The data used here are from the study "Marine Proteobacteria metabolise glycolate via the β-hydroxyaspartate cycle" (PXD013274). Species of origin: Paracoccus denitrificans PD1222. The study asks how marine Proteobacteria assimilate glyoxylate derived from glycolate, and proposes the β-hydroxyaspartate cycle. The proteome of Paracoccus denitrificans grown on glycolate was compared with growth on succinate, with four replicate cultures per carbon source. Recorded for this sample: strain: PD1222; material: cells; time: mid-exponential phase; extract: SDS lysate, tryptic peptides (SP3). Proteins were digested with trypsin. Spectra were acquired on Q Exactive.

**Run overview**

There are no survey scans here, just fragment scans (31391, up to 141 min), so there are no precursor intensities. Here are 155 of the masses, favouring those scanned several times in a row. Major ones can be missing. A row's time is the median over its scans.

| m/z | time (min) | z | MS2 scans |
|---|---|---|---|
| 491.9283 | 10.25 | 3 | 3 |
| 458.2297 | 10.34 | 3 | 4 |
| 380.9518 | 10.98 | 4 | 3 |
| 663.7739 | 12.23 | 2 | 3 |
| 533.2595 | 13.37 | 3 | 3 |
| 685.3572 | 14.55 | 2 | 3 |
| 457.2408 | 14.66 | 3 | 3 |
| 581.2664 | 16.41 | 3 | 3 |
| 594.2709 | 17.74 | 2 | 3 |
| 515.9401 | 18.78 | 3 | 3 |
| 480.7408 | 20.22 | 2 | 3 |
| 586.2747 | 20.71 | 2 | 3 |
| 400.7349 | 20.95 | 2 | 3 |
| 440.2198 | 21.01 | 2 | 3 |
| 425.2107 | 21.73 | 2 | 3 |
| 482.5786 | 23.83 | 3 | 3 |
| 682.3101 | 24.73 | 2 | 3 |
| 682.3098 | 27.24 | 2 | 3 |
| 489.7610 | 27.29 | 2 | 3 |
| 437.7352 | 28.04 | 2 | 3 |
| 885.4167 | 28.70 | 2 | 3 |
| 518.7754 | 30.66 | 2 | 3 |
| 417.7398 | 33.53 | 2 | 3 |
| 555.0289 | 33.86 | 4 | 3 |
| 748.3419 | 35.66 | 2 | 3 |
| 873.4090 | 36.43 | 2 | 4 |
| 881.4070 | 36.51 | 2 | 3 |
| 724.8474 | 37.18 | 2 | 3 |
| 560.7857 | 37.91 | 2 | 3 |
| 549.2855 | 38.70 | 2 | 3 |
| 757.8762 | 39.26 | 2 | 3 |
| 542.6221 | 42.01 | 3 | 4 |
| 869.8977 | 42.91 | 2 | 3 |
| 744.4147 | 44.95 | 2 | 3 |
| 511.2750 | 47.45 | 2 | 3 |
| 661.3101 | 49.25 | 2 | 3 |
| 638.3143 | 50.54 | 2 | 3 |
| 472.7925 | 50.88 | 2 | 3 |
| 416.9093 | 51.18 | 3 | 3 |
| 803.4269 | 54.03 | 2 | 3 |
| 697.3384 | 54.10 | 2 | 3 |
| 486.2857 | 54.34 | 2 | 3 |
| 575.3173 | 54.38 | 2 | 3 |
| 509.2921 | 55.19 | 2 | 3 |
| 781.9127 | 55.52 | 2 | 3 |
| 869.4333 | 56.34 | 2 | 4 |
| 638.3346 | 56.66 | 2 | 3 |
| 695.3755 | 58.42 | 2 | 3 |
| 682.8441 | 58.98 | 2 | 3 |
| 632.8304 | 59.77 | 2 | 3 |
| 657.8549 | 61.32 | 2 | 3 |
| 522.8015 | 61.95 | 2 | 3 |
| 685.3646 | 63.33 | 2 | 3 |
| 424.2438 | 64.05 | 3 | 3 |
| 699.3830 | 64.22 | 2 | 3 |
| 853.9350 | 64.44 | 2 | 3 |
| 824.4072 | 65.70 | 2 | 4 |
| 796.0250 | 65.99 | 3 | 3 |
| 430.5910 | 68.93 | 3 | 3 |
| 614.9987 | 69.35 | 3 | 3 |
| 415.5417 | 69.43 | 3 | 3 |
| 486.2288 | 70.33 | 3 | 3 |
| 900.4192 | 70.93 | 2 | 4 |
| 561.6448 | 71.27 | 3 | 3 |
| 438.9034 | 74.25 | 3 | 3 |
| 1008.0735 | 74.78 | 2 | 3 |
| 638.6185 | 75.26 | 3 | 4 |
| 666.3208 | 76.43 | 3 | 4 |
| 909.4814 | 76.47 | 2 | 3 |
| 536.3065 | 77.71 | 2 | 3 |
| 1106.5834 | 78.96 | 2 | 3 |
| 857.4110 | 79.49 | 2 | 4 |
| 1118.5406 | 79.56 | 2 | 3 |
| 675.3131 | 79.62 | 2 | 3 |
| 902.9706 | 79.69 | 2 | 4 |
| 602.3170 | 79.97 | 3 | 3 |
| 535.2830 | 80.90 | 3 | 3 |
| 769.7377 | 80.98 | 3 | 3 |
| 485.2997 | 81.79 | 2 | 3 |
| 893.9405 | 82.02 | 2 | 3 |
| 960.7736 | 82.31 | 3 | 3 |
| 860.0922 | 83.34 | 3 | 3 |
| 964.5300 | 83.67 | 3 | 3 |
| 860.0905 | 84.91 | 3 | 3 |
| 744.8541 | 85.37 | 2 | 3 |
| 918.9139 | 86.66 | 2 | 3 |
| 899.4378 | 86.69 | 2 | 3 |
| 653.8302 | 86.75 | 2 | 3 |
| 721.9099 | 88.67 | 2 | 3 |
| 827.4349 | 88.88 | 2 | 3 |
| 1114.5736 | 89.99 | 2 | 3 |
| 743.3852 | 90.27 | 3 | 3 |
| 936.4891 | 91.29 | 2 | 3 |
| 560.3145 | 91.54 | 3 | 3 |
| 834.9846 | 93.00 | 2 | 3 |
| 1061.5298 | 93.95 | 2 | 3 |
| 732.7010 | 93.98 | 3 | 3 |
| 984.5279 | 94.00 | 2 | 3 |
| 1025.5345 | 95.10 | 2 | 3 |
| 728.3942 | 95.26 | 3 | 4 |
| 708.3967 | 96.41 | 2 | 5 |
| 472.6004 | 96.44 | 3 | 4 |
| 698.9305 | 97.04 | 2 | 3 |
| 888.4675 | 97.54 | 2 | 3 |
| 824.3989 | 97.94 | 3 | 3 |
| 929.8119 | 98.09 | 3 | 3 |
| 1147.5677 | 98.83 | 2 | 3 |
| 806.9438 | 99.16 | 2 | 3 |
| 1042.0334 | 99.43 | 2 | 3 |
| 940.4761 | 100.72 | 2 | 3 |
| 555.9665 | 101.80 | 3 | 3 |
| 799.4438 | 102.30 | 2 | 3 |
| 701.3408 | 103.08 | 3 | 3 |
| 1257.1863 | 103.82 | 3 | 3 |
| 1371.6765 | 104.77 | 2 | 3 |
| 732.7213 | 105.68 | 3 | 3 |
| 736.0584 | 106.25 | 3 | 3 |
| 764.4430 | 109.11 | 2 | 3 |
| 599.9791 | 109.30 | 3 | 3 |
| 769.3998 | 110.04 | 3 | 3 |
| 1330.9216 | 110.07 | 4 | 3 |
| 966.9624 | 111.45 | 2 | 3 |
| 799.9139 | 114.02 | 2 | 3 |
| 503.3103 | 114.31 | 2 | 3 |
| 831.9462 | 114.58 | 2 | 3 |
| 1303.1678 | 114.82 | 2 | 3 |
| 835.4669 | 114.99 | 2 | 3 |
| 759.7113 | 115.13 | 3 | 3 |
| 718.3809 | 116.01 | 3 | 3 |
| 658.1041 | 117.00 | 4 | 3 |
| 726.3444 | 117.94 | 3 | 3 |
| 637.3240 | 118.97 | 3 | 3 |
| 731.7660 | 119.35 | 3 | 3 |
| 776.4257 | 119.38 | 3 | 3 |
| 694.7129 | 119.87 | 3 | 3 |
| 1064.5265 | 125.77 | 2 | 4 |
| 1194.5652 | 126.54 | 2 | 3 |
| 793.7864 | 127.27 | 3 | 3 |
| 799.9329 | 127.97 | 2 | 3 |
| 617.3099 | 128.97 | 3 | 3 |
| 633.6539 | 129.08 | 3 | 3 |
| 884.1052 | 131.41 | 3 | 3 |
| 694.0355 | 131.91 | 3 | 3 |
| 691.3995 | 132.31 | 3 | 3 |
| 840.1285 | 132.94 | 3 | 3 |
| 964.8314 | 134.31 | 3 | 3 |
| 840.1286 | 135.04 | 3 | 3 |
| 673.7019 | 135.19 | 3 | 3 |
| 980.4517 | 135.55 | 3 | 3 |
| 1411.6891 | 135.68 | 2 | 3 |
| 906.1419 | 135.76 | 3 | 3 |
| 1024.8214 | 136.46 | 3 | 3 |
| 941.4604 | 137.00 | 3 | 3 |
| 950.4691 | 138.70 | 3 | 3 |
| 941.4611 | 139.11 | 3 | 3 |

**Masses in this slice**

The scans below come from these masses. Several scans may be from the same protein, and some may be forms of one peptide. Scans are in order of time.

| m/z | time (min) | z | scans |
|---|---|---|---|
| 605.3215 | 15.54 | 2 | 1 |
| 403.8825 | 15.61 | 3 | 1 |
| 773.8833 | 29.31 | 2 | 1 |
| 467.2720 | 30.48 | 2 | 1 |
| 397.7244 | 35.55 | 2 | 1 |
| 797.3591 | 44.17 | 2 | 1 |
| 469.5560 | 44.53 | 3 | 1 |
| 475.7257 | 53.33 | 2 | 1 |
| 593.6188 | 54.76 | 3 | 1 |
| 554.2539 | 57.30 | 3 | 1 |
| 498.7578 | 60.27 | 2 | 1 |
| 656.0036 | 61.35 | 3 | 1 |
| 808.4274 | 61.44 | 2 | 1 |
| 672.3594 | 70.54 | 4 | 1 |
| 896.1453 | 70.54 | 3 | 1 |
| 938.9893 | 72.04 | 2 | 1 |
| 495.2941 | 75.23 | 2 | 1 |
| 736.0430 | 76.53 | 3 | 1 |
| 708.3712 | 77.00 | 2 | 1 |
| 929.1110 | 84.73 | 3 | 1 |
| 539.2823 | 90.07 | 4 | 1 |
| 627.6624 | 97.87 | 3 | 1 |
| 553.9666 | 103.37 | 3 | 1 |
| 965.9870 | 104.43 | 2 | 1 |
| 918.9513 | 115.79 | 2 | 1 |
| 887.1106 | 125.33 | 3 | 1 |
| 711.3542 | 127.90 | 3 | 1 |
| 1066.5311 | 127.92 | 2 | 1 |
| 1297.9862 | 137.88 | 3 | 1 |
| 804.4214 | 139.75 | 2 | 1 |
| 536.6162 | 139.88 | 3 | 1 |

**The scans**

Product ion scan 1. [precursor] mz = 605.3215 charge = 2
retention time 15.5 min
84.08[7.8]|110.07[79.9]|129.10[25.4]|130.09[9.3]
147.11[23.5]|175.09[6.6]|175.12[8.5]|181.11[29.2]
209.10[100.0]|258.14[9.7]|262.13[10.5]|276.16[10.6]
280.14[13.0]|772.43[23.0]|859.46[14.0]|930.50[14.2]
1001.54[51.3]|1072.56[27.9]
Possible identities:
1. HAAASPATGLASR, secure
Peak labels:
* 110.07 = immonium H
* 175.12 = y1
* 181.11 = a2
* 209.10 = b2
* 262.13 = b3-H2O
* 280.14 = b3
* 772.43 = y8
* 859.46 = y9
* 930.50 = y10
* 1001.54 = y11
* 1072.56 = y12

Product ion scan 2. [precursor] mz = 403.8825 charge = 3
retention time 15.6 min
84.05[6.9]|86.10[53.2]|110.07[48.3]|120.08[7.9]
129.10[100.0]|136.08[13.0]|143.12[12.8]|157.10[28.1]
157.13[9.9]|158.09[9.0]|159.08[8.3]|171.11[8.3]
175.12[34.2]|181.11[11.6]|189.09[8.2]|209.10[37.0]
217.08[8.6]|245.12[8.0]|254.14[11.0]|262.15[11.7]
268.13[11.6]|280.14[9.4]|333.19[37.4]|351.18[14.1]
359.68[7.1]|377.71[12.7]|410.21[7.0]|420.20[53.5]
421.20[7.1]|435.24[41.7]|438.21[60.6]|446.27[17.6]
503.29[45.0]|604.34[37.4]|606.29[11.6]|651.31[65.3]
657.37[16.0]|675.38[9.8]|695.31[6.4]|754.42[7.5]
The same neutral mass as scan 1, in a different charge state and at about the same time. Shared peaks include that scan's b2, b3 and y1.
Possible identities:
1. HAAASPATGLASR, secure
Peak labels:
* 86.10 = immonium L/I
* 110.07 = immonium H
* 143.12 = internal-GL-CO
* 158.09 = y1-NH3
* 159.08 = internal-AS
* 171.11 = internal-GL
* 175.12 = y1
* 181.11 = a2
* 209.10 = b2
* 245.12 = y2-NH3
* 262.15 = y2
* 268.13 = b6^2
* 280.14 = b3
* 333.19 = y3
* 351.18 = b4
* 377.71 = y8-H2O^2
* 410.21 = a5
* 420.20 = b5-H2O
* 438.21 = b5
* 446.27 = y4
* 503.29 = y5
* 604.34 = y6
* 657.37 = y7-H2O
* 675.38 = y7
* 754.42 = y8-H2O

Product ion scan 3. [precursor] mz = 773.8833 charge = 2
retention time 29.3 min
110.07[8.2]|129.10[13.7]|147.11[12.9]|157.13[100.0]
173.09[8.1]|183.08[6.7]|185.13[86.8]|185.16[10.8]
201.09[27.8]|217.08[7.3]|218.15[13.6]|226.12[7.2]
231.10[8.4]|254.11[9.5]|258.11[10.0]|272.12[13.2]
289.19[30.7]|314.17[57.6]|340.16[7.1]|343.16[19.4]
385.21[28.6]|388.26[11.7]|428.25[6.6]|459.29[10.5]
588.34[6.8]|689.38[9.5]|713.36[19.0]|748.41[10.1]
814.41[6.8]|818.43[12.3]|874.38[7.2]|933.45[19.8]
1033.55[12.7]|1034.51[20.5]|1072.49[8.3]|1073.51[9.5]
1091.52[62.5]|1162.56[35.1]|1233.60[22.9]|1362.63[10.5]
Possible identities:
1. AIEAAGTDETEAVAAK, secure
Peak labels:
* 129.10 = y1-H2O
* 147.11 = y1
* 157.13 = a2
* 173.09 = internal-EA-CO
* 183.08 = internal-EA-H2O
* 185.13 = b2
* 201.09 = internal-EA
* 217.08 = internal-TD
* 218.15 = y2
* 231.10 = internal-ET
* 254.11 = internal-EAA-H2O
* 272.12 = internal-EAA
* 289.19 = y3
* 314.17 = b3
* 385.21 = b4
* 388.26 = y4
* 459.29 = y5
* 588.34 = y6
* 689.38 = y7
* 818.43 = y8
* 933.45 = y9
* 1073.51 = y11-H2O
* 1091.52 = y11
* 1162.56 = y12
* 1233.60 = y13
* 1362.63 = y14
Likely co-fragmented peptide: AADAFEETPPQSER [z=2] - b3 258.11, y6 713.36, y7 814.41, y9 1072.49

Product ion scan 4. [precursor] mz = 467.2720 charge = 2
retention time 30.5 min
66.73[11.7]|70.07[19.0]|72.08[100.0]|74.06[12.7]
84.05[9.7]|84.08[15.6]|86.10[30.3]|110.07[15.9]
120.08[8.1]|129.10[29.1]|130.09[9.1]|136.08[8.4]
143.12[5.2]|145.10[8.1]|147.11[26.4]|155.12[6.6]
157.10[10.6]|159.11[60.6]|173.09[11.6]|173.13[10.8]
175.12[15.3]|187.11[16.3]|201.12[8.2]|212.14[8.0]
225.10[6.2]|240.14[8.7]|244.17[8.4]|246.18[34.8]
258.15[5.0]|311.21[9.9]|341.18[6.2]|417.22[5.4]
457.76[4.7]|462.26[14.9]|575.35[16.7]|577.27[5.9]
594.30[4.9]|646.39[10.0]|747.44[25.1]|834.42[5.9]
Possible identities:
1. SVTALSTVR, secure
Peak labels:
* 72.08 = immonium V
* 74.06 = immonium T
* 86.10 = immonium L/I
* 145.10 = internal-TA-CO
* 159.11 = a2
* 173.09 = internal-TA
* 173.13 = internal-VT-CO
* 175.12 = y1
* 187.11 = b2
* 201.12 = internal-VT
* 341.18 = b4-H2O
* 462.26 = y4
* 575.35 = y5
* 646.39 = y6
* 747.44 = y7

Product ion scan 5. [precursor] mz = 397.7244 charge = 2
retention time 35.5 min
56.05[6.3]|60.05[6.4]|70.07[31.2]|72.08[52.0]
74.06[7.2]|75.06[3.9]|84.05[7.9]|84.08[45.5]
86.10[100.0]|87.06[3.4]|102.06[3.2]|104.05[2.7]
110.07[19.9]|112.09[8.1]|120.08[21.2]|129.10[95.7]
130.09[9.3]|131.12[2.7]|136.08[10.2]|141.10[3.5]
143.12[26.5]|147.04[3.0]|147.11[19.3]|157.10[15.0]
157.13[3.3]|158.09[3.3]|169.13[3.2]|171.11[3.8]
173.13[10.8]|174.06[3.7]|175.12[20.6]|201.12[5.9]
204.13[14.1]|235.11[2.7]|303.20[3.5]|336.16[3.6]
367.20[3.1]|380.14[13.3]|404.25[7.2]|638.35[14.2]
Possible identities:
1. GVSFTVGK, probable
Peak labels:
* 60.05 = immonium S
* 72.08 = immonium V
* 74.06 = immonium T
* 84.08 = immonium K-NH3
* 120.08 = immonium F
* 129.10 = a2
* 130.09 = y1-NH3
* 147.11 = y1
* 157.10 = b2
* 173.13 = internal-TV-CO
* 201.12 = internal-TV
* 204.13 = y2
* 235.11 = internal-SF
* 303.20 = y3
* 336.16 = internal-SFT
* 404.25 = y4
* 638.35 = y6

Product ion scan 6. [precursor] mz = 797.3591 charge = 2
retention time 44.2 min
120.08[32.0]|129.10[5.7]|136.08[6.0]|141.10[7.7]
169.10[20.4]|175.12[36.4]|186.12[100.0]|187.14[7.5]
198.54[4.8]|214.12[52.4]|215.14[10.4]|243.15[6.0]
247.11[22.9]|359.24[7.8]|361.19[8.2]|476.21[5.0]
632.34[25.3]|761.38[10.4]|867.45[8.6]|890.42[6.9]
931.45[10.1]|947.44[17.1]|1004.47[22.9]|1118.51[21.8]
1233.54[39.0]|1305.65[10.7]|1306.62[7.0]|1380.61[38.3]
Possible identities:
1. NVFDNGGEEGSEALR, secure
Peak labels:
* 120.08 = immonium F
* 175.12 = y1
* 186.12 = a2
* 214.12 = b2
* 359.24 = y3
* 361.19 = b3
* 476.21 = b4
* 632.34 = y6
* 761.38 = y7
* 890.42 = y8
* 947.44 = y9
* 1004.47 = y10
* 1118.51 = y11
* 1233.54 = y12
* 1380.61 = y13

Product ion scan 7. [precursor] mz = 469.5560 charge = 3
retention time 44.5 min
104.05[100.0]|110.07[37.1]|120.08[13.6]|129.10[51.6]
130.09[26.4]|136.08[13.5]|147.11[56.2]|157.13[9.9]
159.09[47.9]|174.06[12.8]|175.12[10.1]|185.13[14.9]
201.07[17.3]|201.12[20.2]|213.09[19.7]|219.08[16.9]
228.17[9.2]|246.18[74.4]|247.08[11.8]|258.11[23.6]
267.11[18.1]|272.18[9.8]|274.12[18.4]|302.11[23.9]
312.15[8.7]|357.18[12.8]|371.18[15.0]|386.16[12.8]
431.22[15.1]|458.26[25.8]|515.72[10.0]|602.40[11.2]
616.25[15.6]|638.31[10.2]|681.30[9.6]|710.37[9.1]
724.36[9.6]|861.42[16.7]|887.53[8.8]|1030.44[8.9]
Possible identities:
1. MDWLHEHPDVK, secure
Peak labels:
* 104.05 = immonium M
* 110.07 = immonium H
* 129.10 = y1-H2O
* 130.09 = y1-NH3
* 147.11 = y1
* 159.09 = immonium W
* 213.09 = internal-PD
* 219.08 = a2
* 228.17 = y2-H2O
* 246.18 = y2
* 247.08 = b2
* 274.12 = internal-DW-CO
* 302.11 = internal-DW
* 431.22 = y7^2
* 458.26 = y4
* 638.31 = y10^2
* 724.36 = y6
* 861.42 = y7

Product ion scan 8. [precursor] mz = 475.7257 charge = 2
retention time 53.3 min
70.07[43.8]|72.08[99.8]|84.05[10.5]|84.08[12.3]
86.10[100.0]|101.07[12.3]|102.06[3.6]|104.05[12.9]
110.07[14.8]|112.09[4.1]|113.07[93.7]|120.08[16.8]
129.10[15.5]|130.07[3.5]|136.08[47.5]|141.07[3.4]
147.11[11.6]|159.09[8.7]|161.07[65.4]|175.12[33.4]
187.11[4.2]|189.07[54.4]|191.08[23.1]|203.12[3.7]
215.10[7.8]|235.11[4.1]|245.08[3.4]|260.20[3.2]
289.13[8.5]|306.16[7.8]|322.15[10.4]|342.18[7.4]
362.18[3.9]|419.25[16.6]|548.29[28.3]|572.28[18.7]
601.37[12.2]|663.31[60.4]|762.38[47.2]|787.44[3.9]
Possible identities:
1. GMVDEIMR, secure
Peak labels:
* 72.08 = immonium V
* 84.05 = immonium E-H2O
* 86.10 = immonium L/I
* 102.06 = immonium E
* 104.05 = immonium M
* 112.09 = immonium R-NH3
* 161.07 = a2
* 175.12 = y1
* 187.11 = internal-VD-CO
* 189.07 = b2
* 215.10 = internal-VD
* 245.08 = internal-DE
* 289.13 = y2-NH3
* 306.16 = y2
* 419.25 = y3
* 548.29 = y4
* 663.31 = y5
* 762.38 = y6

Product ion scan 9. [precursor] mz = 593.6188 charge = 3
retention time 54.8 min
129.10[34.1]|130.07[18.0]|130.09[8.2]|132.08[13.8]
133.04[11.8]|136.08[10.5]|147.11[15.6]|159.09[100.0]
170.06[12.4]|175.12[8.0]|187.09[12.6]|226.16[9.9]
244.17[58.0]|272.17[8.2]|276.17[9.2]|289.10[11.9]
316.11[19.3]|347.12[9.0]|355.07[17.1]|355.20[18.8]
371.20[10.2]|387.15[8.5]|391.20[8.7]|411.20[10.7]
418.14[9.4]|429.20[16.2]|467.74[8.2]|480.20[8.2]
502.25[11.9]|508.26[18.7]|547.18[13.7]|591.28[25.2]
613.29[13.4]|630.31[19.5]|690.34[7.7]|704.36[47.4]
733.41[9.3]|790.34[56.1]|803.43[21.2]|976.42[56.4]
Possible identities:
1. FKDAEIVWC[Carbamidomethyl]QEEPK, secure
Peak labels:
* 129.10 = y1-H2O
* 130.09 = y1-NH3
* 133.04 = immonium C(cam)
* 147.11 = y1
* 159.09 = immonium W
* 226.16 = y2-H2O
* 244.17 = y2
* 276.17 = b2
* 289.10 = internal-C[Carbamidomethyl]Q
* 316.11 = internal-DAE
* 347.12 = internal-WC[Carbamidomethyl]
* 355.20 = y3-H2O
* 387.15 = internal-QEE
* 391.20 = b3
* 418.14 = internal-C[Carbamidomethyl]QE
* 429.20 = internal-DAEI
* 480.20 = y7-NH3^2
* 502.25 = y4
* 547.18 = internal-C[Carbamidomethyl]QEE
* 591.28 = b5
* 613.29 = y5-NH3
* 630.31 = y5
* 704.36 = b6
* 790.34 = y6
* 803.43 = b7
* 976.42 = y7

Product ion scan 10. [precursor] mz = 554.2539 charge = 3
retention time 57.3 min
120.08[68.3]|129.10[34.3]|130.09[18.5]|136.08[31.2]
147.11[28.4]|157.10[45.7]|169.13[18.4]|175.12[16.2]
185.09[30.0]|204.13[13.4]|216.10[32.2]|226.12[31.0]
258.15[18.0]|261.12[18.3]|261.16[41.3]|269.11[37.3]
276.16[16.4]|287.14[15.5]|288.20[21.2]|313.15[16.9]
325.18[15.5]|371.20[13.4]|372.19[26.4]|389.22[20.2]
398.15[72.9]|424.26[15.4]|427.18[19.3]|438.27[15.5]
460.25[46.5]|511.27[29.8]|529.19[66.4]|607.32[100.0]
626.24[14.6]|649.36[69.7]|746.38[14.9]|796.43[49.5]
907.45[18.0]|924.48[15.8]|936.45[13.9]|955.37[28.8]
Possible identities:
1. MHEMPVDDVFAQGGK, secure
Peak labels:
* 120.08 = immonium F
* 129.10 = y1-H2O
* 130.09 = y1-NH3
* 147.11 = y1
* 204.13 = y2
* 261.16 = y3
* 269.11 = b2
* 371.20 = y4-H2O
* 372.19 = y4-NH3
* 389.22 = y4
* 398.15 = b3
* 427.18 = internal-PVDD
* 460.25 = y5
* 529.19 = b4
* 607.32 = y6
* 626.24 = b5
* 936.45 = y9
* 955.37 = b8
Likely co-fragmented peptide: SPQFPYIEK [z=2] - b2 185.09, y2 276.16, b3 313.15, y5 649.36, y6 796.43, y7 924.48

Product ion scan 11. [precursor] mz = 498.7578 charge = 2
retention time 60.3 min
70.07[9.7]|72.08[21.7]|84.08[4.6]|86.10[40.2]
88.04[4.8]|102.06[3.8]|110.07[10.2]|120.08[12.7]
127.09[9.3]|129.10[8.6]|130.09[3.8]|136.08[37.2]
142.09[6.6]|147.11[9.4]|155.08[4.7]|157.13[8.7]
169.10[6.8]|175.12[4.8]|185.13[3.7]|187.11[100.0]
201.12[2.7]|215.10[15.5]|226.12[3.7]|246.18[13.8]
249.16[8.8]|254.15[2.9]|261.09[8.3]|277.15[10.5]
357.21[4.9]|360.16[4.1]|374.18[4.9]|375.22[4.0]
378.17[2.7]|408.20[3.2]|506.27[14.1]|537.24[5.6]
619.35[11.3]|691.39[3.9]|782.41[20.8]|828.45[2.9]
Possible identities:
1. DVYLMEVK, secure
Peak labels:
* 72.08 = immonium V
* 84.08 = immonium K-NH3
* 86.10 = immonium L/I
* 88.04 = a1
* 102.06 = immonium E
* 129.10 = y1-H2O
* 130.09 = y1-NH3
* 136.08 = immonium Y
* 147.11 = y1
* 187.11 = a2
* 215.10 = b2
* 246.18 = y2
* 249.16 = internal-YL-CO
* 261.09 = internal-ME
* 277.15 = internal-YL
* 357.21 = y3-H2O
* 360.16 = b3-H2O
* 374.18 = internal-LME
* 375.22 = y3
* 378.17 = b3
* 408.20 = internal-YLM
* 506.27 = y4
* 537.24 = internal-YLME
* 619.35 = y5
* 782.41 = y6

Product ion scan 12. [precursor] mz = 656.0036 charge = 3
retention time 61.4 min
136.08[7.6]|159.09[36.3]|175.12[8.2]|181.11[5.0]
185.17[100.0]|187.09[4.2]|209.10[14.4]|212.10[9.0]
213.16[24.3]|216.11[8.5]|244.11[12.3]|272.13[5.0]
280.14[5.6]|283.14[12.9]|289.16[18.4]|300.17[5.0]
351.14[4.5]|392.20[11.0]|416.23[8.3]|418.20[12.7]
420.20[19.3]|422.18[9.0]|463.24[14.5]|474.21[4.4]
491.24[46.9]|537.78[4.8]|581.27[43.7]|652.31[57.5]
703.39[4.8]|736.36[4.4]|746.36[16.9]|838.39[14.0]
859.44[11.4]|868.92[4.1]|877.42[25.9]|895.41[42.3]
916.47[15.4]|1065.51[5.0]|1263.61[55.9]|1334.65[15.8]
Possible identities:
1. LVPNAHAPTGIGWAYENR, secure
Peak labels:
* 136.08 = immonium Y
* 159.09 = immonium W
* 175.12 = y1
* 181.11 = internal-AH-CO
* 185.17 = a2
* 209.10 = internal-AH
* 212.10 = internal-PN
* 213.16 = b2
* 216.11 = internal-GW-CO
* 244.11 = internal-GW
* 272.13 = y2-NH3
* 280.14 = internal-AHA
* 283.14 = internal-PNA
* 289.16 = y2
* 418.20 = y3
* 420.20 = internal-PNAH
* 491.24 = internal-PNAHA
* 581.27 = y4
* 652.31 = y5
* 703.39 = b7
* 736.36 = y13^2
* 838.39 = y6
* 868.92 = y16-NH3^2
* 877.42 = y16^2
* 895.41 = y7
* 1065.51 = y9
* 1263.61 = y11
* 1334.65 = y12

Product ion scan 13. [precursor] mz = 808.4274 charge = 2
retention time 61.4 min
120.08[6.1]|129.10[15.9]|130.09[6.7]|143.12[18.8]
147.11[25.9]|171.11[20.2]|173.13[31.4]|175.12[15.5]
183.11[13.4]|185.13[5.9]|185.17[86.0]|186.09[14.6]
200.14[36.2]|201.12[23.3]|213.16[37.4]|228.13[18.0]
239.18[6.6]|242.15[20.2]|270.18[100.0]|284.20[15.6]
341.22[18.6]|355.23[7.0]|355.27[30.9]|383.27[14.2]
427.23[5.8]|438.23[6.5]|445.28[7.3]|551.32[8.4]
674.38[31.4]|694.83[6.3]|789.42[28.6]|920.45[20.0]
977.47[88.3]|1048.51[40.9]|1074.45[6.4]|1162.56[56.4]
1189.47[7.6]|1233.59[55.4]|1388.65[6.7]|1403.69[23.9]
Possible identities:
1. VIGLANAGMDTQNAIK, secure
Peak labels:
* 129.10 = y1-H2O
* 130.09 = y1-NH3
* 143.12 = internal-IG-CO
* 147.11 = y1
* 171.11 = internal-IG
* 185.13 = internal-LA
* 185.17 = a2
* 186.09 = internal-AN
* 213.16 = b2
* 242.15 = internal-GLA
* 270.18 = b3
* 284.20 = internal-IGL
* 355.23 = internal-IGLA
* 355.27 = a4
* 383.27 = b4
* 427.23 = internal-QNAI
* 445.28 = y4
* 551.32 = b6-NH3
* 674.38 = y6
* 789.42 = y7
* 920.45 = y8
* 977.47 = y9
* 1048.51 = y10
* 1162.56 = y11
* 1233.59 = y12
* 1403.69 = y14

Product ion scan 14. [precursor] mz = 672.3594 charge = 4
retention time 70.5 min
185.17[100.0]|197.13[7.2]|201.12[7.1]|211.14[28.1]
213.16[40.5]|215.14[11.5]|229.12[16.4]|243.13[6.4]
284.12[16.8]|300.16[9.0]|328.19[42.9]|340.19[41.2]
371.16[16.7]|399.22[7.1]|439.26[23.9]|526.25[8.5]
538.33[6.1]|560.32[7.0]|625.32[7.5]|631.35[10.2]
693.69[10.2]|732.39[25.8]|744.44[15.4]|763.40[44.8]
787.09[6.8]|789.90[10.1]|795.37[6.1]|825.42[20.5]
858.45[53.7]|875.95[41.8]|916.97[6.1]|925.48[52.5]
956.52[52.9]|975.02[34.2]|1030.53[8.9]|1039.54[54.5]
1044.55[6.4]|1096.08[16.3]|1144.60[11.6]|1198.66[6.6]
Possible identities:
1. VLDAPIEVVTADHQNKPDIASNIAR, secure
Peak labels:
* 185.17 = a2
* 201.12 = internal-VT
* 211.14 = internal-PI
* 213.16 = b2
* 215.14 = internal-IE-CO
* 229.12 = internal-LD
* 243.13 = internal-IE
* 284.12 = internal-DAP
* 300.16 = internal-LDA
* 328.19 = b3
* 340.19 = internal-PIE
* 399.22 = b4
* 439.26 = internal-PIEV
* 538.33 = internal-PIEVV
* 560.32 = y5
* 631.35 = y6
* 732.39 = y13^2
* 744.44 = y7
* 763.40 = y21^3
* 787.09 = y22^3
* 789.90 = y14^2
* 825.42 = y15^2
* 875.95 = y16^2
* 916.97 = y17-NH3^2
* 925.48 = y17^2
* 956.52 = y9
* 975.02 = y18^2
* 1030.53 = y19-H2O^2
* 1039.54 = y19^2
* 1096.08 = y20^2
* 1144.60 = y21^2
* 1198.66 = y11

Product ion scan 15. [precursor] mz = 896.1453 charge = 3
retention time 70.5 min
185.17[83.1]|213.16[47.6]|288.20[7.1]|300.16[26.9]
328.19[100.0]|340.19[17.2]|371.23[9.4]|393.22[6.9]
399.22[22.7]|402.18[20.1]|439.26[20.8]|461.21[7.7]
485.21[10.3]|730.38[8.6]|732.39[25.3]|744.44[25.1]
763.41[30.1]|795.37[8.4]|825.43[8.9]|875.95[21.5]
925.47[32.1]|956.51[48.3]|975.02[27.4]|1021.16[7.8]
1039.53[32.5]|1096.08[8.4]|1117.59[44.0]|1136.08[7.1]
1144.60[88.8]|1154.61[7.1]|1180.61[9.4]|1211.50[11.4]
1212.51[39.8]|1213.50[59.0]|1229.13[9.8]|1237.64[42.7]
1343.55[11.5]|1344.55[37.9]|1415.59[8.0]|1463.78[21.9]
The same neutral mass as scan 14, at another charge and at about the same time. Recurring here: that scan's y13^2, y15^2, y16^2, y17^2, y18^2, y19^2, y20^2 and y21^2.
Possible identities:
1. VLDAPIEVVTADHQNKPDIASNIAR, secure
Peak labels:
* 185.17 = a2
* 213.16 = b2
* 300.16 = internal-LDA
* 328.19 = b3
* 340.19 = internal-PIE
* 371.23 = a4
* 399.22 = b4
* 439.26 = internal-PIEV
* 732.39 = y13^2
* 744.44 = y7
* 825.43 = y15^2
* 875.95 = y16^2
* 925.47 = y17^2
* 956.51 = y9
* 975.02 = y18^2
* 1039.53 = y19^2
* 1096.08 = y20^2
* 1136.08 = y21-NH3^2
* 1144.60 = y21^2
* 1229.13 = y23-NH3^2
* 1237.64 = y23^2
* 1463.78 = y13

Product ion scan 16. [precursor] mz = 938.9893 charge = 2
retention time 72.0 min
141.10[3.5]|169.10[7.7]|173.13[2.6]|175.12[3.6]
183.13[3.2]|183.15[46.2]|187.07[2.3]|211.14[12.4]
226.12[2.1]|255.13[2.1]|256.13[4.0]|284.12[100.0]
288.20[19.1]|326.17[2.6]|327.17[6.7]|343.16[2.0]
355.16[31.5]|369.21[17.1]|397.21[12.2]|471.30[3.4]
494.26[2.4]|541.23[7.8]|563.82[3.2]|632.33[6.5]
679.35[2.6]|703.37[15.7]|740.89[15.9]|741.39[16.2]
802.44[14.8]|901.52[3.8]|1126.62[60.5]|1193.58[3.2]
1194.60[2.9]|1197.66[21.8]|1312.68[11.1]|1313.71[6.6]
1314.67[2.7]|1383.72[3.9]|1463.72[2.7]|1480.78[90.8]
Possible identities:
1. ADPIPADAPQVVATQDLR, secure
Peak labels:
* 141.10 = internal-PA-CO
* 169.10 = internal-PA
* 175.12 = y1
* 183.15 = internal-PI-CO
* 187.07 = b2
* 211.14 = internal-PI
* 226.12 = internal-PQ
* 256.13 = a3
* 284.12 = b3
* 288.20 = y2
* 326.17 = internal-DPI
* 355.16 = internal-PADA
* 369.21 = a4
* 397.21 = b4
* 494.26 = b5
* 563.82 = y10^2
* 632.33 = y5
* 703.37 = y6
* 740.89 = y14^2
* 741.39 = y14^2 isotope
* 802.44 = y7
* 901.52 = y8
* 1126.62 = y10
* 1197.66 = y11
* 1312.68 = y12
* 1383.72 = y13
* 1463.72 = y14-NH3
* 1480.78 = y14

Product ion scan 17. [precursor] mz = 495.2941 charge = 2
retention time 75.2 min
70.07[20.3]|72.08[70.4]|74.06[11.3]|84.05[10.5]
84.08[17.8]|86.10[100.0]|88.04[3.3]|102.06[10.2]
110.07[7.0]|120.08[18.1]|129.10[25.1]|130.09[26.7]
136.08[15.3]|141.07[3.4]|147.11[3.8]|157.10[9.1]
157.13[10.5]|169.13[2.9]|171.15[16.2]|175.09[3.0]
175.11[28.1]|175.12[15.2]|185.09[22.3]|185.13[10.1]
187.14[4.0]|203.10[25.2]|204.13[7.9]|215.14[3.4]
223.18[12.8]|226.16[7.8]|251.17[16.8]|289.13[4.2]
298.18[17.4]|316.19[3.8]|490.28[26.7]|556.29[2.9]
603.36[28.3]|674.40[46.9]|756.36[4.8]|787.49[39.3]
Possible identities:
1. TTLALAIMR, secure
Peak labels:
* 74.06 = a1
* 86.10 = immonium L/I
* 157.13 = internal-LA-CO
* 175.11 = a2
* 175.12 = y1
* 185.09 = b2-H2O
* 185.13 = internal-LA
* 187.14 = internal-TL-CO
* 203.10 = b2
* 215.14 = internal-TL
* 289.13 = y2-NH3
* 298.18 = b3-H2O
* 316.19 = b3
* 490.28 = y4
* 603.36 = y5
* 674.40 = y6
* 787.49 = y7

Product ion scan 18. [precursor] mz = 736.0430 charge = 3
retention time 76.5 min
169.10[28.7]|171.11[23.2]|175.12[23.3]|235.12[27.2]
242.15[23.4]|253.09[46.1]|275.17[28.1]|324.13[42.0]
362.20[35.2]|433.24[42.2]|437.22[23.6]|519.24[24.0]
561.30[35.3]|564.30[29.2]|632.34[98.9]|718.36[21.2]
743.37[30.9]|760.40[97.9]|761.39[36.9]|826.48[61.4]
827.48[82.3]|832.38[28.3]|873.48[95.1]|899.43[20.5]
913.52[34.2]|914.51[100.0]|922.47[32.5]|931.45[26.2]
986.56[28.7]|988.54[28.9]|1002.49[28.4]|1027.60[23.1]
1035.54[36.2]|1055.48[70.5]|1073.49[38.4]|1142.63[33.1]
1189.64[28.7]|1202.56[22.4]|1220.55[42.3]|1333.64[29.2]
Possible identities:
1. HPLATTDYSSFLLQAQASGAK, secure
Peak labels:
* 235.12 = b2
* 242.15 = internal-LQ
* 275.17 = y3
* 362.20 = y4
* 433.24 = y5
* 561.30 = y6
* 632.34 = y7
* 718.36 = b7-H2O
* 743.37 = y8-NH3
* 760.40 = y8
* 873.48 = y9
* 899.43 = b8
* 986.56 = y10
* 1055.48 = b10-H2O
* 1073.49 = b10
* 1202.56 = b11-H2O
* 1220.55 = b11
* 1333.64 = b12

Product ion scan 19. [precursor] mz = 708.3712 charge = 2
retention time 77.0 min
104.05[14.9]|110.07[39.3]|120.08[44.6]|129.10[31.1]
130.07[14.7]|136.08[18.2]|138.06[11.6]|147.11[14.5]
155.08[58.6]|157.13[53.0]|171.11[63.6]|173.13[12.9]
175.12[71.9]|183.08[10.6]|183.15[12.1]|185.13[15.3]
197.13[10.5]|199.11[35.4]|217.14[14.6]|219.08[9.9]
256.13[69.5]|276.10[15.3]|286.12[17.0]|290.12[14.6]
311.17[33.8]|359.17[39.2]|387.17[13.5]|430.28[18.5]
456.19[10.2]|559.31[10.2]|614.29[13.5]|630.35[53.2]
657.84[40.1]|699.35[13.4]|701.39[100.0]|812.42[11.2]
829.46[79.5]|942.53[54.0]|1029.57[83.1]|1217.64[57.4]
Possible identities:
1. TPGMSLQAAEAALR, secure
Peak labels:
* 104.05 = immonium M
* 155.08 = internal-PG
* 157.13 = internal-AL-CO
* 171.11 = a2
* 175.12 = y1
* 185.13 = internal-AL
* 199.11 = b2
* 219.08 = internal-MS
* 256.13 = b3
* 276.10 = internal-GMS
* 286.12 = internal-PGM
* 359.17 = a4
* 387.17 = b4
* 430.28 = y4
* 456.19 = b5-H2O
* 559.31 = y5
* 630.35 = y6
* 657.84 = y13^2
* 699.35 = precursor-H2O^2
* 701.39 = y7
* 812.42 = y8-NH3
* 829.46 = y8
* 942.53 = y9
* 1029.57 = y10
* 1217.64 = y12

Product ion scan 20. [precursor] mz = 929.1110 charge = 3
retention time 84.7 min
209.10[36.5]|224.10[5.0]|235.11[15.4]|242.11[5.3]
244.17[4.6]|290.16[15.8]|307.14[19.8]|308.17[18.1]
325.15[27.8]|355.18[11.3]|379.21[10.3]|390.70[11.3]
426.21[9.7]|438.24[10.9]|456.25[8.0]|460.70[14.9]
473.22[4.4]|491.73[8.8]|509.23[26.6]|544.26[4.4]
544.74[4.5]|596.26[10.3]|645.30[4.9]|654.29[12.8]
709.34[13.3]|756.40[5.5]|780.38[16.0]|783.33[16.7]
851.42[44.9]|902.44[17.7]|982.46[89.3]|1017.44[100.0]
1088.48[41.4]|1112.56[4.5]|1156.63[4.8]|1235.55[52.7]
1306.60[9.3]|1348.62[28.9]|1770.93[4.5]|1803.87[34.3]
Possible identities:
1. HAVAGC[Carbamidomethyl]LAAMPGSTLLFAPHENSYDR, secure
Peak labels:
* 209.10 = b2
* 224.10 = internal-PGS-H2O
* 242.11 = internal-PGS
* 290.16 = b3-H2O
* 308.17 = b3
* 355.18 = b7^2
* 379.21 = b4
* 390.70 = b8^2
* 426.21 = b9^2
* 456.25 = internal-PGSTL
* 460.70 = y7^2
* 491.73 = b10^2
* 509.23 = y8^2
* 544.74 = y9^2
* 596.26 = b6
* 654.29 = y5
* 709.34 = b7
* 780.38 = b8
* 783.33 = y6
* 851.42 = b9
* 902.44 = y16^2
* 982.46 = b10
* 1017.44 = y8
* 1088.48 = y9
* 1235.55 = y10
* 1306.60 = b14-H2O
* 1348.62 = y11
* 1803.87 = y16

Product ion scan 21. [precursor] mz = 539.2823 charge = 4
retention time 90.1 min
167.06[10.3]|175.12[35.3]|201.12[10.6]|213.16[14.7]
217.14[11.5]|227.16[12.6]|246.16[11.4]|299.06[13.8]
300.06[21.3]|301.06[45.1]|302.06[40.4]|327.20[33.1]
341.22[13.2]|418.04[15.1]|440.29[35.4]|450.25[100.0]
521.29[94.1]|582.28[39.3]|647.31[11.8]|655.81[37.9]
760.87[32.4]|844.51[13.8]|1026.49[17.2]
Possible identities:
1. ERPEAGASEVHFPLLAGFAR, probable
Peak labels:
* 175.12 = y1
* 246.16 = y2
* 450.25 = y4
* 521.29 = y5
* 582.28 = b11^2
* 655.81 = b12^2
* 760.87 = b14^2
* 844.51 = y8
* 1026.49 = b10

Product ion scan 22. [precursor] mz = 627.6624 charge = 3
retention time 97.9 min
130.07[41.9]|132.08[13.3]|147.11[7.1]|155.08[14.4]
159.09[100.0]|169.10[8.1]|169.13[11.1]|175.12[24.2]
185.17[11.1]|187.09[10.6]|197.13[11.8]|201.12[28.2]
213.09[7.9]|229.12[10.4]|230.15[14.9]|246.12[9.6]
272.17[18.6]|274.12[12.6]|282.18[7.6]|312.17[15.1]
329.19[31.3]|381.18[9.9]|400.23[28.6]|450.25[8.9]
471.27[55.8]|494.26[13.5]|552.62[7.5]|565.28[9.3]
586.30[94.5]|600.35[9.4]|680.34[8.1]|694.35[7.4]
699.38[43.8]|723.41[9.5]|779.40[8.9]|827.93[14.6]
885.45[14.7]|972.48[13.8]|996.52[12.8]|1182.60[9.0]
Possible identities:
1. TKPDPALWSWLDAAPGR, secure
Peak labels:
* 155.08 = internal-PG
* 159.09 = immonium W
* 169.10 = internal-PA
* 175.12 = y1
* 201.12 = internal-LD-CO
* 213.09 = internal-PD
* 229.12 = internal-LD
* 230.15 = b2
* 246.12 = internal-WS-CO
* 274.12 = internal-WS
* 282.18 = internal-PAL
* 312.17 = y3-NH3
* 329.19 = y3
* 381.18 = internal-PDPA
* 400.23 = y4
* 471.27 = y5
* 494.26 = internal-PDPAL
* 586.30 = y6
* 680.34 = internal-PDPALW
* 699.38 = y7
* 723.41 = b7
* 885.45 = y8
* 972.48 = y9
* 996.52 = b9
* 1182.60 = b10

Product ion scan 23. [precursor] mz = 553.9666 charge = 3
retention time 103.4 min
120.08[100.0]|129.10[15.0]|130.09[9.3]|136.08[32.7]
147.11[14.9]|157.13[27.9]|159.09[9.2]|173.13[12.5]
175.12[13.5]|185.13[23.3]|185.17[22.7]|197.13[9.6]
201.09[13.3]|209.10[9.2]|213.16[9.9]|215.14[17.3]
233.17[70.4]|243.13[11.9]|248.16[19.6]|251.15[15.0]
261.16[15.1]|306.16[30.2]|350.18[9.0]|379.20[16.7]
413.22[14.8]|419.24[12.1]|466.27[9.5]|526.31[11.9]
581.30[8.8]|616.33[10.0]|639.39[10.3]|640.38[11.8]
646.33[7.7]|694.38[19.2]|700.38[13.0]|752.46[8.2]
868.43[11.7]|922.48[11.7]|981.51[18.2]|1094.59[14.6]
Possible identities:
1. IFPAHLIENFVMTK, secure
Peak labels:
* 120.08 = immonium F
* 129.10 = y1-H2O
* 130.09 = y1-NH3
* 147.11 = y1
* 209.10 = internal-AH
* 215.14 = internal-IE-CO
* 233.17 = a2
* 243.13 = internal-IE
* 248.16 = y2
* 251.15 = internal-HL
* 261.16 = b2
* 306.16 = internal-PAH
* 379.20 = y3
* 419.24 = internal-PAHL
* 616.33 = y10^2
* 700.38 = y12^2
* 868.43 = y7
* 981.51 = y8
* 1094.59 = y9

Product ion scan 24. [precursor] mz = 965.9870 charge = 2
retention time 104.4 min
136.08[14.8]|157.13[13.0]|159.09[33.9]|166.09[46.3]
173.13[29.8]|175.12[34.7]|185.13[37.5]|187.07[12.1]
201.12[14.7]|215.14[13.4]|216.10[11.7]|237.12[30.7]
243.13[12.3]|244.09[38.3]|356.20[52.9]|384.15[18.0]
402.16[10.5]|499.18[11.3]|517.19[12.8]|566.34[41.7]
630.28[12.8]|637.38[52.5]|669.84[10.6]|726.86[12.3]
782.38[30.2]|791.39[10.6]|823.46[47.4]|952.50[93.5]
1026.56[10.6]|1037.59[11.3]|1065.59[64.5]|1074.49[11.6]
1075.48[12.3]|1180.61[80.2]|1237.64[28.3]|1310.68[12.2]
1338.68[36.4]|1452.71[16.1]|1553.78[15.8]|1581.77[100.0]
Possible identities:
1. AAGRPLAWELDGTGGEIAF, secure
Peak labels:
* 157.13 = internal-LA-CO
* 159.09 = immonium W
* 166.09 = y1
* 185.13 = internal-LA
* 187.07 = internal-GE
* 215.14 = internal-EL-CO
* 216.10 = internal-GTG
* 237.12 = y2
* 243.13 = internal-EL
* 244.09 = internal-GGE
* 356.20 = b4
* 566.34 = b6
* 637.38 = b7
* 669.84 = b13^2
* 726.86 = b15^2
* 782.38 = b16-H2O^2
* 791.39 = b16^2
* 823.46 = b8
* 952.50 = b9
* 1037.59 = a10
* 1065.59 = b10
* 1180.61 = b11
* 1237.64 = b12
* 1310.68 = a13
* 1338.68 = b13
* 1452.71 = b15
* 1553.78 = a16
* 1581.77 = b16

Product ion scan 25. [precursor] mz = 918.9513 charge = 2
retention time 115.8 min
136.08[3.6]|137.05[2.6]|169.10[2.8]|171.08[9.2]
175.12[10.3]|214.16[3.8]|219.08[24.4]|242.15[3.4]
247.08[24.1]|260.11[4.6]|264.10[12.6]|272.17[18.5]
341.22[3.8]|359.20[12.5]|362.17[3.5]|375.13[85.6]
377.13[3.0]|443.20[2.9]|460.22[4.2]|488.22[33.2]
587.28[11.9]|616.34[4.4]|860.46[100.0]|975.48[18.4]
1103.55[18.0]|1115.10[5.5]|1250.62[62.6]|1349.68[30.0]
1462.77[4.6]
Possible identities:
1. DMQIVFQDPFGSLSPR, secure
Peak labels:
* 175.12 = y1
* 214.16 = internal-QI-CO
* 219.08 = a2
* 242.15 = internal-QI
* 247.08 = b2
* 260.11 = internal-MQ
* 272.17 = y2
* 341.22 = internal-QIV
* 359.20 = y3
* 375.13 = b3
* 460.22 = a4
* 488.22 = b4
* 587.28 = b5
* 616.34 = y6
* 860.46 = y8
* 1103.55 = y10
* 1250.62 = y11
* 1349.68 = y12
* 1462.77 = y13

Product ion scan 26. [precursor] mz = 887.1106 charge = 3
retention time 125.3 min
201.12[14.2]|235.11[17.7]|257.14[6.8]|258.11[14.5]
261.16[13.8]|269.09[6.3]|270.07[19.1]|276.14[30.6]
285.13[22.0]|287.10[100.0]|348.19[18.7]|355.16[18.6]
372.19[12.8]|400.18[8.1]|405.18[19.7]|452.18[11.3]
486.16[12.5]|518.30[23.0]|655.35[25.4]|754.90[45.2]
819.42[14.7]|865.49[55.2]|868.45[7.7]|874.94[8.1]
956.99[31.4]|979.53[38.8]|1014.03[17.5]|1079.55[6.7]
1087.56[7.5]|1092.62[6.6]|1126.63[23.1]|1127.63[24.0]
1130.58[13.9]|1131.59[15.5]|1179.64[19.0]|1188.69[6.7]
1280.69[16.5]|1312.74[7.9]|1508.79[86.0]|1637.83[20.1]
Possible identities:
1. GNDISFIFQEPMTSLNPLHTLER, secure
Peak labels:
* 201.12 = internal-IS
* 235.11 = internal-SF
* 258.11 = internal-QE
* 261.16 = internal-FI
* 269.09 = b3-H2O
* 270.07 = b3-NH3
* 276.14 = internal-FQ
* 287.10 = b3
* 348.19 = internal-ISF
* 355.16 = internal-QEP
* 372.19 = a4
* 400.18 = b4
* 405.18 = internal-FQE
* 518.30 = y4
* 655.35 = y5
* 754.90 = y13^2
* 819.42 = y14^2
* 865.49 = y7
* 874.94 = y15-NH3^2
* 956.99 = y16^2
* 979.53 = y8
* 1092.62 = y9
* 1130.58 = y19^2
* 1179.64 = y10
* 1280.69 = y11
* 1508.79 = y13
* 1637.83 = y14

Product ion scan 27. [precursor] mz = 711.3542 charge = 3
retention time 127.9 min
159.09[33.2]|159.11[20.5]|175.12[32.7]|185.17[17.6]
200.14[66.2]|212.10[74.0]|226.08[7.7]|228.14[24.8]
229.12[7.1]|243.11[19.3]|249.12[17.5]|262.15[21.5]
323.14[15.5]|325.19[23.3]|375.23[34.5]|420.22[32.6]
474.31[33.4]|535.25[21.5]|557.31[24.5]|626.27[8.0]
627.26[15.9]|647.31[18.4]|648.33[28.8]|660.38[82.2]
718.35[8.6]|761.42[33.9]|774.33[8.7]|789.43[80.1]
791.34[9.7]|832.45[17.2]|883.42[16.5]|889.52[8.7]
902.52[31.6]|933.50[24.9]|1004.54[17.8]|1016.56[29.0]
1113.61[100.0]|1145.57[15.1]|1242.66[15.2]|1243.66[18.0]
Possible identities:
1. NQGGWTFVEPNIEWVLSR, secure
Peak labels:
* 159.09 = immonium W
* 175.12 = y1
* 212.10 = internal-PN
* 226.08 = b2-NH3
* 229.12 = internal-VE
* 243.11 = b2
* 249.12 = internal-TF
* 262.15 = y2
* 325.19 = internal-PNI
* 375.23 = y3
* 474.31 = y4
* 557.31 = y9^2
* 626.27 = b6-H2O
* 627.26 = b6-NH3
* 660.38 = y5
* 774.33 = b7-NH3
* 789.43 = y6
* 791.34 = b7
* 902.52 = y7
* 1016.56 = y8
* 1113.61 = y9
* 1242.66 = y10
* 1243.66 = y10 isotope
Likely co-fragmented peptide: NIEEGGSLTIIATALIDTGSR [z=3] - b2 228.14, y4 420.22, y5 535.25, y6 648.33, y7 761.42, y8 832.45, y9 933.50, y10 1004.54

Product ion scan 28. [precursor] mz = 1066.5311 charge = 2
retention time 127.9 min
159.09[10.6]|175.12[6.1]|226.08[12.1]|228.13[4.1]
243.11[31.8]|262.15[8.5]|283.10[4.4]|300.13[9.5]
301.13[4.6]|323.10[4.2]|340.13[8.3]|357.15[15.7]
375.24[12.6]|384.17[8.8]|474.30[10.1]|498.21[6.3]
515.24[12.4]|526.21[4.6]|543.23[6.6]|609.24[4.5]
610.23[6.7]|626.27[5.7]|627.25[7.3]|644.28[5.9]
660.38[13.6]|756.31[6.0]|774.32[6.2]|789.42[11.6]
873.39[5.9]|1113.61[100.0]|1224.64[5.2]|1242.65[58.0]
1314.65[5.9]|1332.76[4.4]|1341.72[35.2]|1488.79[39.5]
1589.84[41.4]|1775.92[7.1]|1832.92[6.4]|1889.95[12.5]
The same neutral mass as scan 27, in a different charge state and at about the same time. Shared peaks include scan 27's y1, y2, y3, y4, y5, y6, y9 and y10.
Possible identities:
1. NQGGWTFVEPNIEWVLSR, secure
Peak labels:
* 159.09 = immonium W
* 175.12 = y1
* 226.08 = b2-NH3
* 228.13 = internal-NI
* 243.11 = b2
* 262.15 = y2
* 283.10 = b3-NH3
* 300.13 = b3
* 301.13 = internal-GGW
* 340.13 = b4-NH3
* 357.15 = b4
* 375.24 = y3
* 474.30 = y4
* 515.24 = a5
* 526.21 = b5-NH3
* 543.23 = b5
* 626.27 = b6-H2O
* 627.25 = b6-NH3
* 644.28 = b6
* 660.38 = y5
* 774.32 = b7-NH3
* 789.42 = y6
* 873.39 = b8-NH3
* 1113.61 = y9
* 1224.64 = y10-H2O
* 1242.65 = y10
* 1341.72 = y11
* 1488.79 = y12
* 1589.84 = y13
* 1775.92 = y14
* 1889.95 = y16

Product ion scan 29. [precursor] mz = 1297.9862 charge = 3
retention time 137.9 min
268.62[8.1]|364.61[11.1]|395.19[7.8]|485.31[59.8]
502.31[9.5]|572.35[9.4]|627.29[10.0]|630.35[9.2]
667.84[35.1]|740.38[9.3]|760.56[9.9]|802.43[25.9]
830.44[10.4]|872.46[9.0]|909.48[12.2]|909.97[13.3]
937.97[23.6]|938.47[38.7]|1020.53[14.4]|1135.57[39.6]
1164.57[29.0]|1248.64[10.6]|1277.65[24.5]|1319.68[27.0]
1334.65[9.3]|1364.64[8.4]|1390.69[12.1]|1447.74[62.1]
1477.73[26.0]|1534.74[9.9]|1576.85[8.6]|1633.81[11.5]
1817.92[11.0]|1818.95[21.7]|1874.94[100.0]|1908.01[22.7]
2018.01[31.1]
Possible identities:
1. AEPPPPIQGNAYELGLEQLPGSWGAAIDAFETSPQIK, probable
Peak labels:
* 395.19 = b4
* 485.31 = y4
* 572.35 = y5
* 802.43 = y7
* 830.44 = b8
* 937.97 = y18^2
* 938.47 = y18^2 isotope
* 1020.53 = y9
* 1135.57 = y10
* 1248.64 = y11
* 1319.68 = y12
* 1364.64 = b13
* 1447.74 = y14
* 1477.73 = b14
* 1534.74 = b15
* 1633.81 = y15
* 1874.94 = y18
* 2018.01 = b19

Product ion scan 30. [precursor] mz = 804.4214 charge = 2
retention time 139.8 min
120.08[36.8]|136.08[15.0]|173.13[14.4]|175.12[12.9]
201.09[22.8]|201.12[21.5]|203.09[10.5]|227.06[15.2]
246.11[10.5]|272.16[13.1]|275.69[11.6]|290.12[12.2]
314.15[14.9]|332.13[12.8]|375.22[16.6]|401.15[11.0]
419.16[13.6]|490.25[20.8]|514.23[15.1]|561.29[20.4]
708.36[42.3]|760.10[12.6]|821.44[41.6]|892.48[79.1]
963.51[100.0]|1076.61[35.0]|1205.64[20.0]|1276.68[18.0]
Possible identities:
1. LSMAELAALFADVEK, secure
Peak labels:
* 120.08 = immonium F
* 173.13 = a2
* 201.09 = internal-AE
* 201.12 = b2
* 203.09 = internal-MA
* 290.12 = internal-SMA
* 314.15 = b3-H2O
* 332.13 = internal-MAE
* 375.22 = y3
* 419.16 = internal-SMAE
* 490.25 = y4
* 514.23 = b5-H2O
* 561.29 = y5
* 708.36 = y6
* 821.44 = y7
* 892.48 = y8
* 963.51 = y9
* 1076.61 = y10
* 1205.64 = y11
* 1276.68 = y12

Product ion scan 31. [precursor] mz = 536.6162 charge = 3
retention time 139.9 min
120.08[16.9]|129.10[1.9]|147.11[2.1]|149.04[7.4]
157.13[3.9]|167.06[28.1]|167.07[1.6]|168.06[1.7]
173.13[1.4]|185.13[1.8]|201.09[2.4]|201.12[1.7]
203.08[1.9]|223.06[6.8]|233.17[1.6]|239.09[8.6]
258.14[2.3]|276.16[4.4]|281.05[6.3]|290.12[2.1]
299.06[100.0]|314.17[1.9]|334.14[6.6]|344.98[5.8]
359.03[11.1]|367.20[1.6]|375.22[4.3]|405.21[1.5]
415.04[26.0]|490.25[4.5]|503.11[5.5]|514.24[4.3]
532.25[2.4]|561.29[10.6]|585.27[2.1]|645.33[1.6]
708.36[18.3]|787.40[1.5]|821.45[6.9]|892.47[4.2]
The same neutral mass as scan 30, in a different charge state and at about the same time. Recurring here: scan 30's b2, y3, y4, y5, y6, y7 and y8.
Possible identities:
1. LSMAELAALFADVEK, secure
Peak labels:
* 120.08 = immonium F
* 129.10 = y1-H2O
* 147.11 = y1
* 173.13 = a2
* 201.12 = b2
* 258.14 = y2-H2O
* 276.16 = y2
* 290.12 = internal-SMA
* 314.17 = internal-AEL
* 334.14 = internal-FAD
* 375.22 = y3
* 490.25 = y4
* 514.24 = b5-H2O
* 532.25 = b5
* 561.29 = y5
* 645.33 = b6
* 708.36 = y6
* 787.40 = b8
* 821.45 = y7
* 892.47 = y8

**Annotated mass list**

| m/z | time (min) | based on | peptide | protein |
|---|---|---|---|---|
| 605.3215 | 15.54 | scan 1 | HAAASPATGLASR | 2-oxoglutarate dehydrogenase E1 component (A1AZH3) |
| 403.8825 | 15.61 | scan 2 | HAAASPATGLASR | 2-oxoglutarate dehydrogenase E1 component (A1AZH3) |
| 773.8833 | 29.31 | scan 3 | AIEAAGTDETEAVAAK | Amino acid/amide ABC transporter substrate-binding protein, HAAT family (A1B2S0) |
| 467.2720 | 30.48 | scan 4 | SVTALSTVR | ABC transporter related protein (A1B307) |
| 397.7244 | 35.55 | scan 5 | GVSFTVGK | ABC transporter related protein (A1B307) |
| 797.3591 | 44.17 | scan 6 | NVFDNGGEEGSEALR | Glutamate--putrescine ligase (A1B8C5) |
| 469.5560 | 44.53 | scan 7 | MDWLHEHPDVK | Glutamate--putrescine ligase (A1B8C5) |
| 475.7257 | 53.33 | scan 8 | GMVDEIMR | ABC transporter related protein (A1B307) |
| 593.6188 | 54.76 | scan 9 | FKDAEIVWC[Carbamidomethyl]QEEPK | 2-oxoglutarate dehydrogenase E1 component (A1AZH3) |
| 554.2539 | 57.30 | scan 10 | MHEMPVDDVFAQGGK | Amino acid/amide ABC transporter substrate-binding protein, HAAT family (A1B2S0) |
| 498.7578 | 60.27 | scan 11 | DVYLMEVK | Amino acid/amide ABC transporter substrate-binding protein, HAAT family (A1B2S0) |
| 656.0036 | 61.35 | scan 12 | LVPNAHAPTGIGWAYENR | Glutamate--putrescine ligase (A1B8C5) |
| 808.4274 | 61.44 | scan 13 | VIGLANAGMDTQNAIK | Amino acid/amide ABC transporter substrate-binding protein, HAAT family (A1B2S0) |
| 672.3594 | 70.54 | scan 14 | VLDAPIEVVTADHQNKPDIASNIAR | Amino acid/amide ABC transporter substrate-binding protein, HAAT family (A1B2S0) |
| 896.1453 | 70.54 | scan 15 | VLDAPIEVVTADHQNKPDIASNIAR | Amino acid/amide ABC transporter substrate-binding protein, HAAT family (A1B2S0) |
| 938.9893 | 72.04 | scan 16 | ADPIPADAPQVVATQDLR | ABC transporter related protein (A1B307) |
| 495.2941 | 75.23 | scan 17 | TTLALAIMR | ABC transporter related protein (A1B307) |
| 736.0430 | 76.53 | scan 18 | HPLATTDYSSFLLQAQASGAK | Amino acid/amide ABC transporter substrate-binding protein, HAAT family (A1B2S0) |
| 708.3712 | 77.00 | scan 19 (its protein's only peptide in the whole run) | TPGMSLQAAEAALR | Glycosyl transferase, family 2 (A1B0A5) (rests on one peptide) |
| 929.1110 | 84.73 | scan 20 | HAVAGC[Carbamidomethyl]LAAMPGSTLLFAPHENSYDR | Glutamate--putrescine ligase (A1B8C5) |
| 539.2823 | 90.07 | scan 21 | ERPEAGASEVHFPLLAGFAR | Histidine phosphotransferase ChpT C-terminal domain-containing protein (A1BAM4) |
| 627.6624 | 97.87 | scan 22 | TKPDPALWSWLDAAPGR | Histidine phosphotransferase ChpT C-terminal domain-containing protein (A1BAM4) |
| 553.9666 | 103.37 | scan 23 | IFPAHLIENFVMTK | Glutamate--putrescine ligase (A1B8C5) |
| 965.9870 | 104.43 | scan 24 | AAGRPLAWELDGTGGEIAF | Histidine phosphotransferase ChpT C-terminal domain-containing protein (A1BAM4) |
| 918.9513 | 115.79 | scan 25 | DMQIVFQDPFGSLSPR | ABC transporter related protein (A1B307) |
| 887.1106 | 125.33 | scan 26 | GNDISFIFQEPMTSLNPLHTLER | ABC transporter related protein (A1B307) |
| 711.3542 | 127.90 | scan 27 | NQGGWTFVEPNIEWVLSR | 2-oxoglutarate dehydrogenase E1 component (A1AZH3) |
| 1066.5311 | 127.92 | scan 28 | NQGGWTFVEPNIEWVLSR | 2-oxoglutarate dehydrogenase E1 component (A1AZH3) |
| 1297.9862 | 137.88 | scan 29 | AEPPPPIQGNAYELGLEQLPGSWGAAIDAFETSPQIK | Glutamate--putrescine ligase (A1B8C5) |
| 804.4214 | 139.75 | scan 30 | LSMAELAALFADVEK | Histidine phosphotransferase ChpT C-terminal domain-containing protein (A1BAM4) |
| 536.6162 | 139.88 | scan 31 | LSMAELAALFADVEK | Histidine phosphotransferase ChpT C-terminal domain-containing protein (A1BAM4) |

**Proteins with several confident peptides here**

- Scans 1, 2, 9, 27 and 28: 3 peptides of 2-oxoglutarate dehydrogenase E1 component (Pden_0555, A1AZH3). These scans cover residues 914-945 and 959-971 of its 988 residues.
- Scans 3, 10, 11, 13, 14, 15 and 18: 6 peptides of Amino acid/amide ABC transporter substrate-binding protein, HAAT family (Pden_1717, A1B2S0). These scans cover residues 62-86, 199-235, 316-346 and 356-363 of its 399 residues.
- Scans 4, 5, 8, 16, 17, 25 and 26: 7 peptides of ABC transporter related protein (Pden_1804, A1B307). These scans cover residues 26-33, 48-56, 88-110, 262-279, 323-331, 360-375 and 399-406 of its 537 residues.
- Scans 6, 7, 12, 20, 23 and 29: 6 peptides of Glutamate--putrescine ligase (Pden_3702, A1B8C5). These scans cover residues 1-11, 265-323, 369-405 and 407-420 of its 443 residues.
- Scans 21, 22, 24, 30 and 31: 4 peptides of Histidine phosphotransferase ChpT C-terminal domain-containing protein (Pden_4504, A1BAM4). These scans cover residues 92-106 and 163-218 of its 218 residues.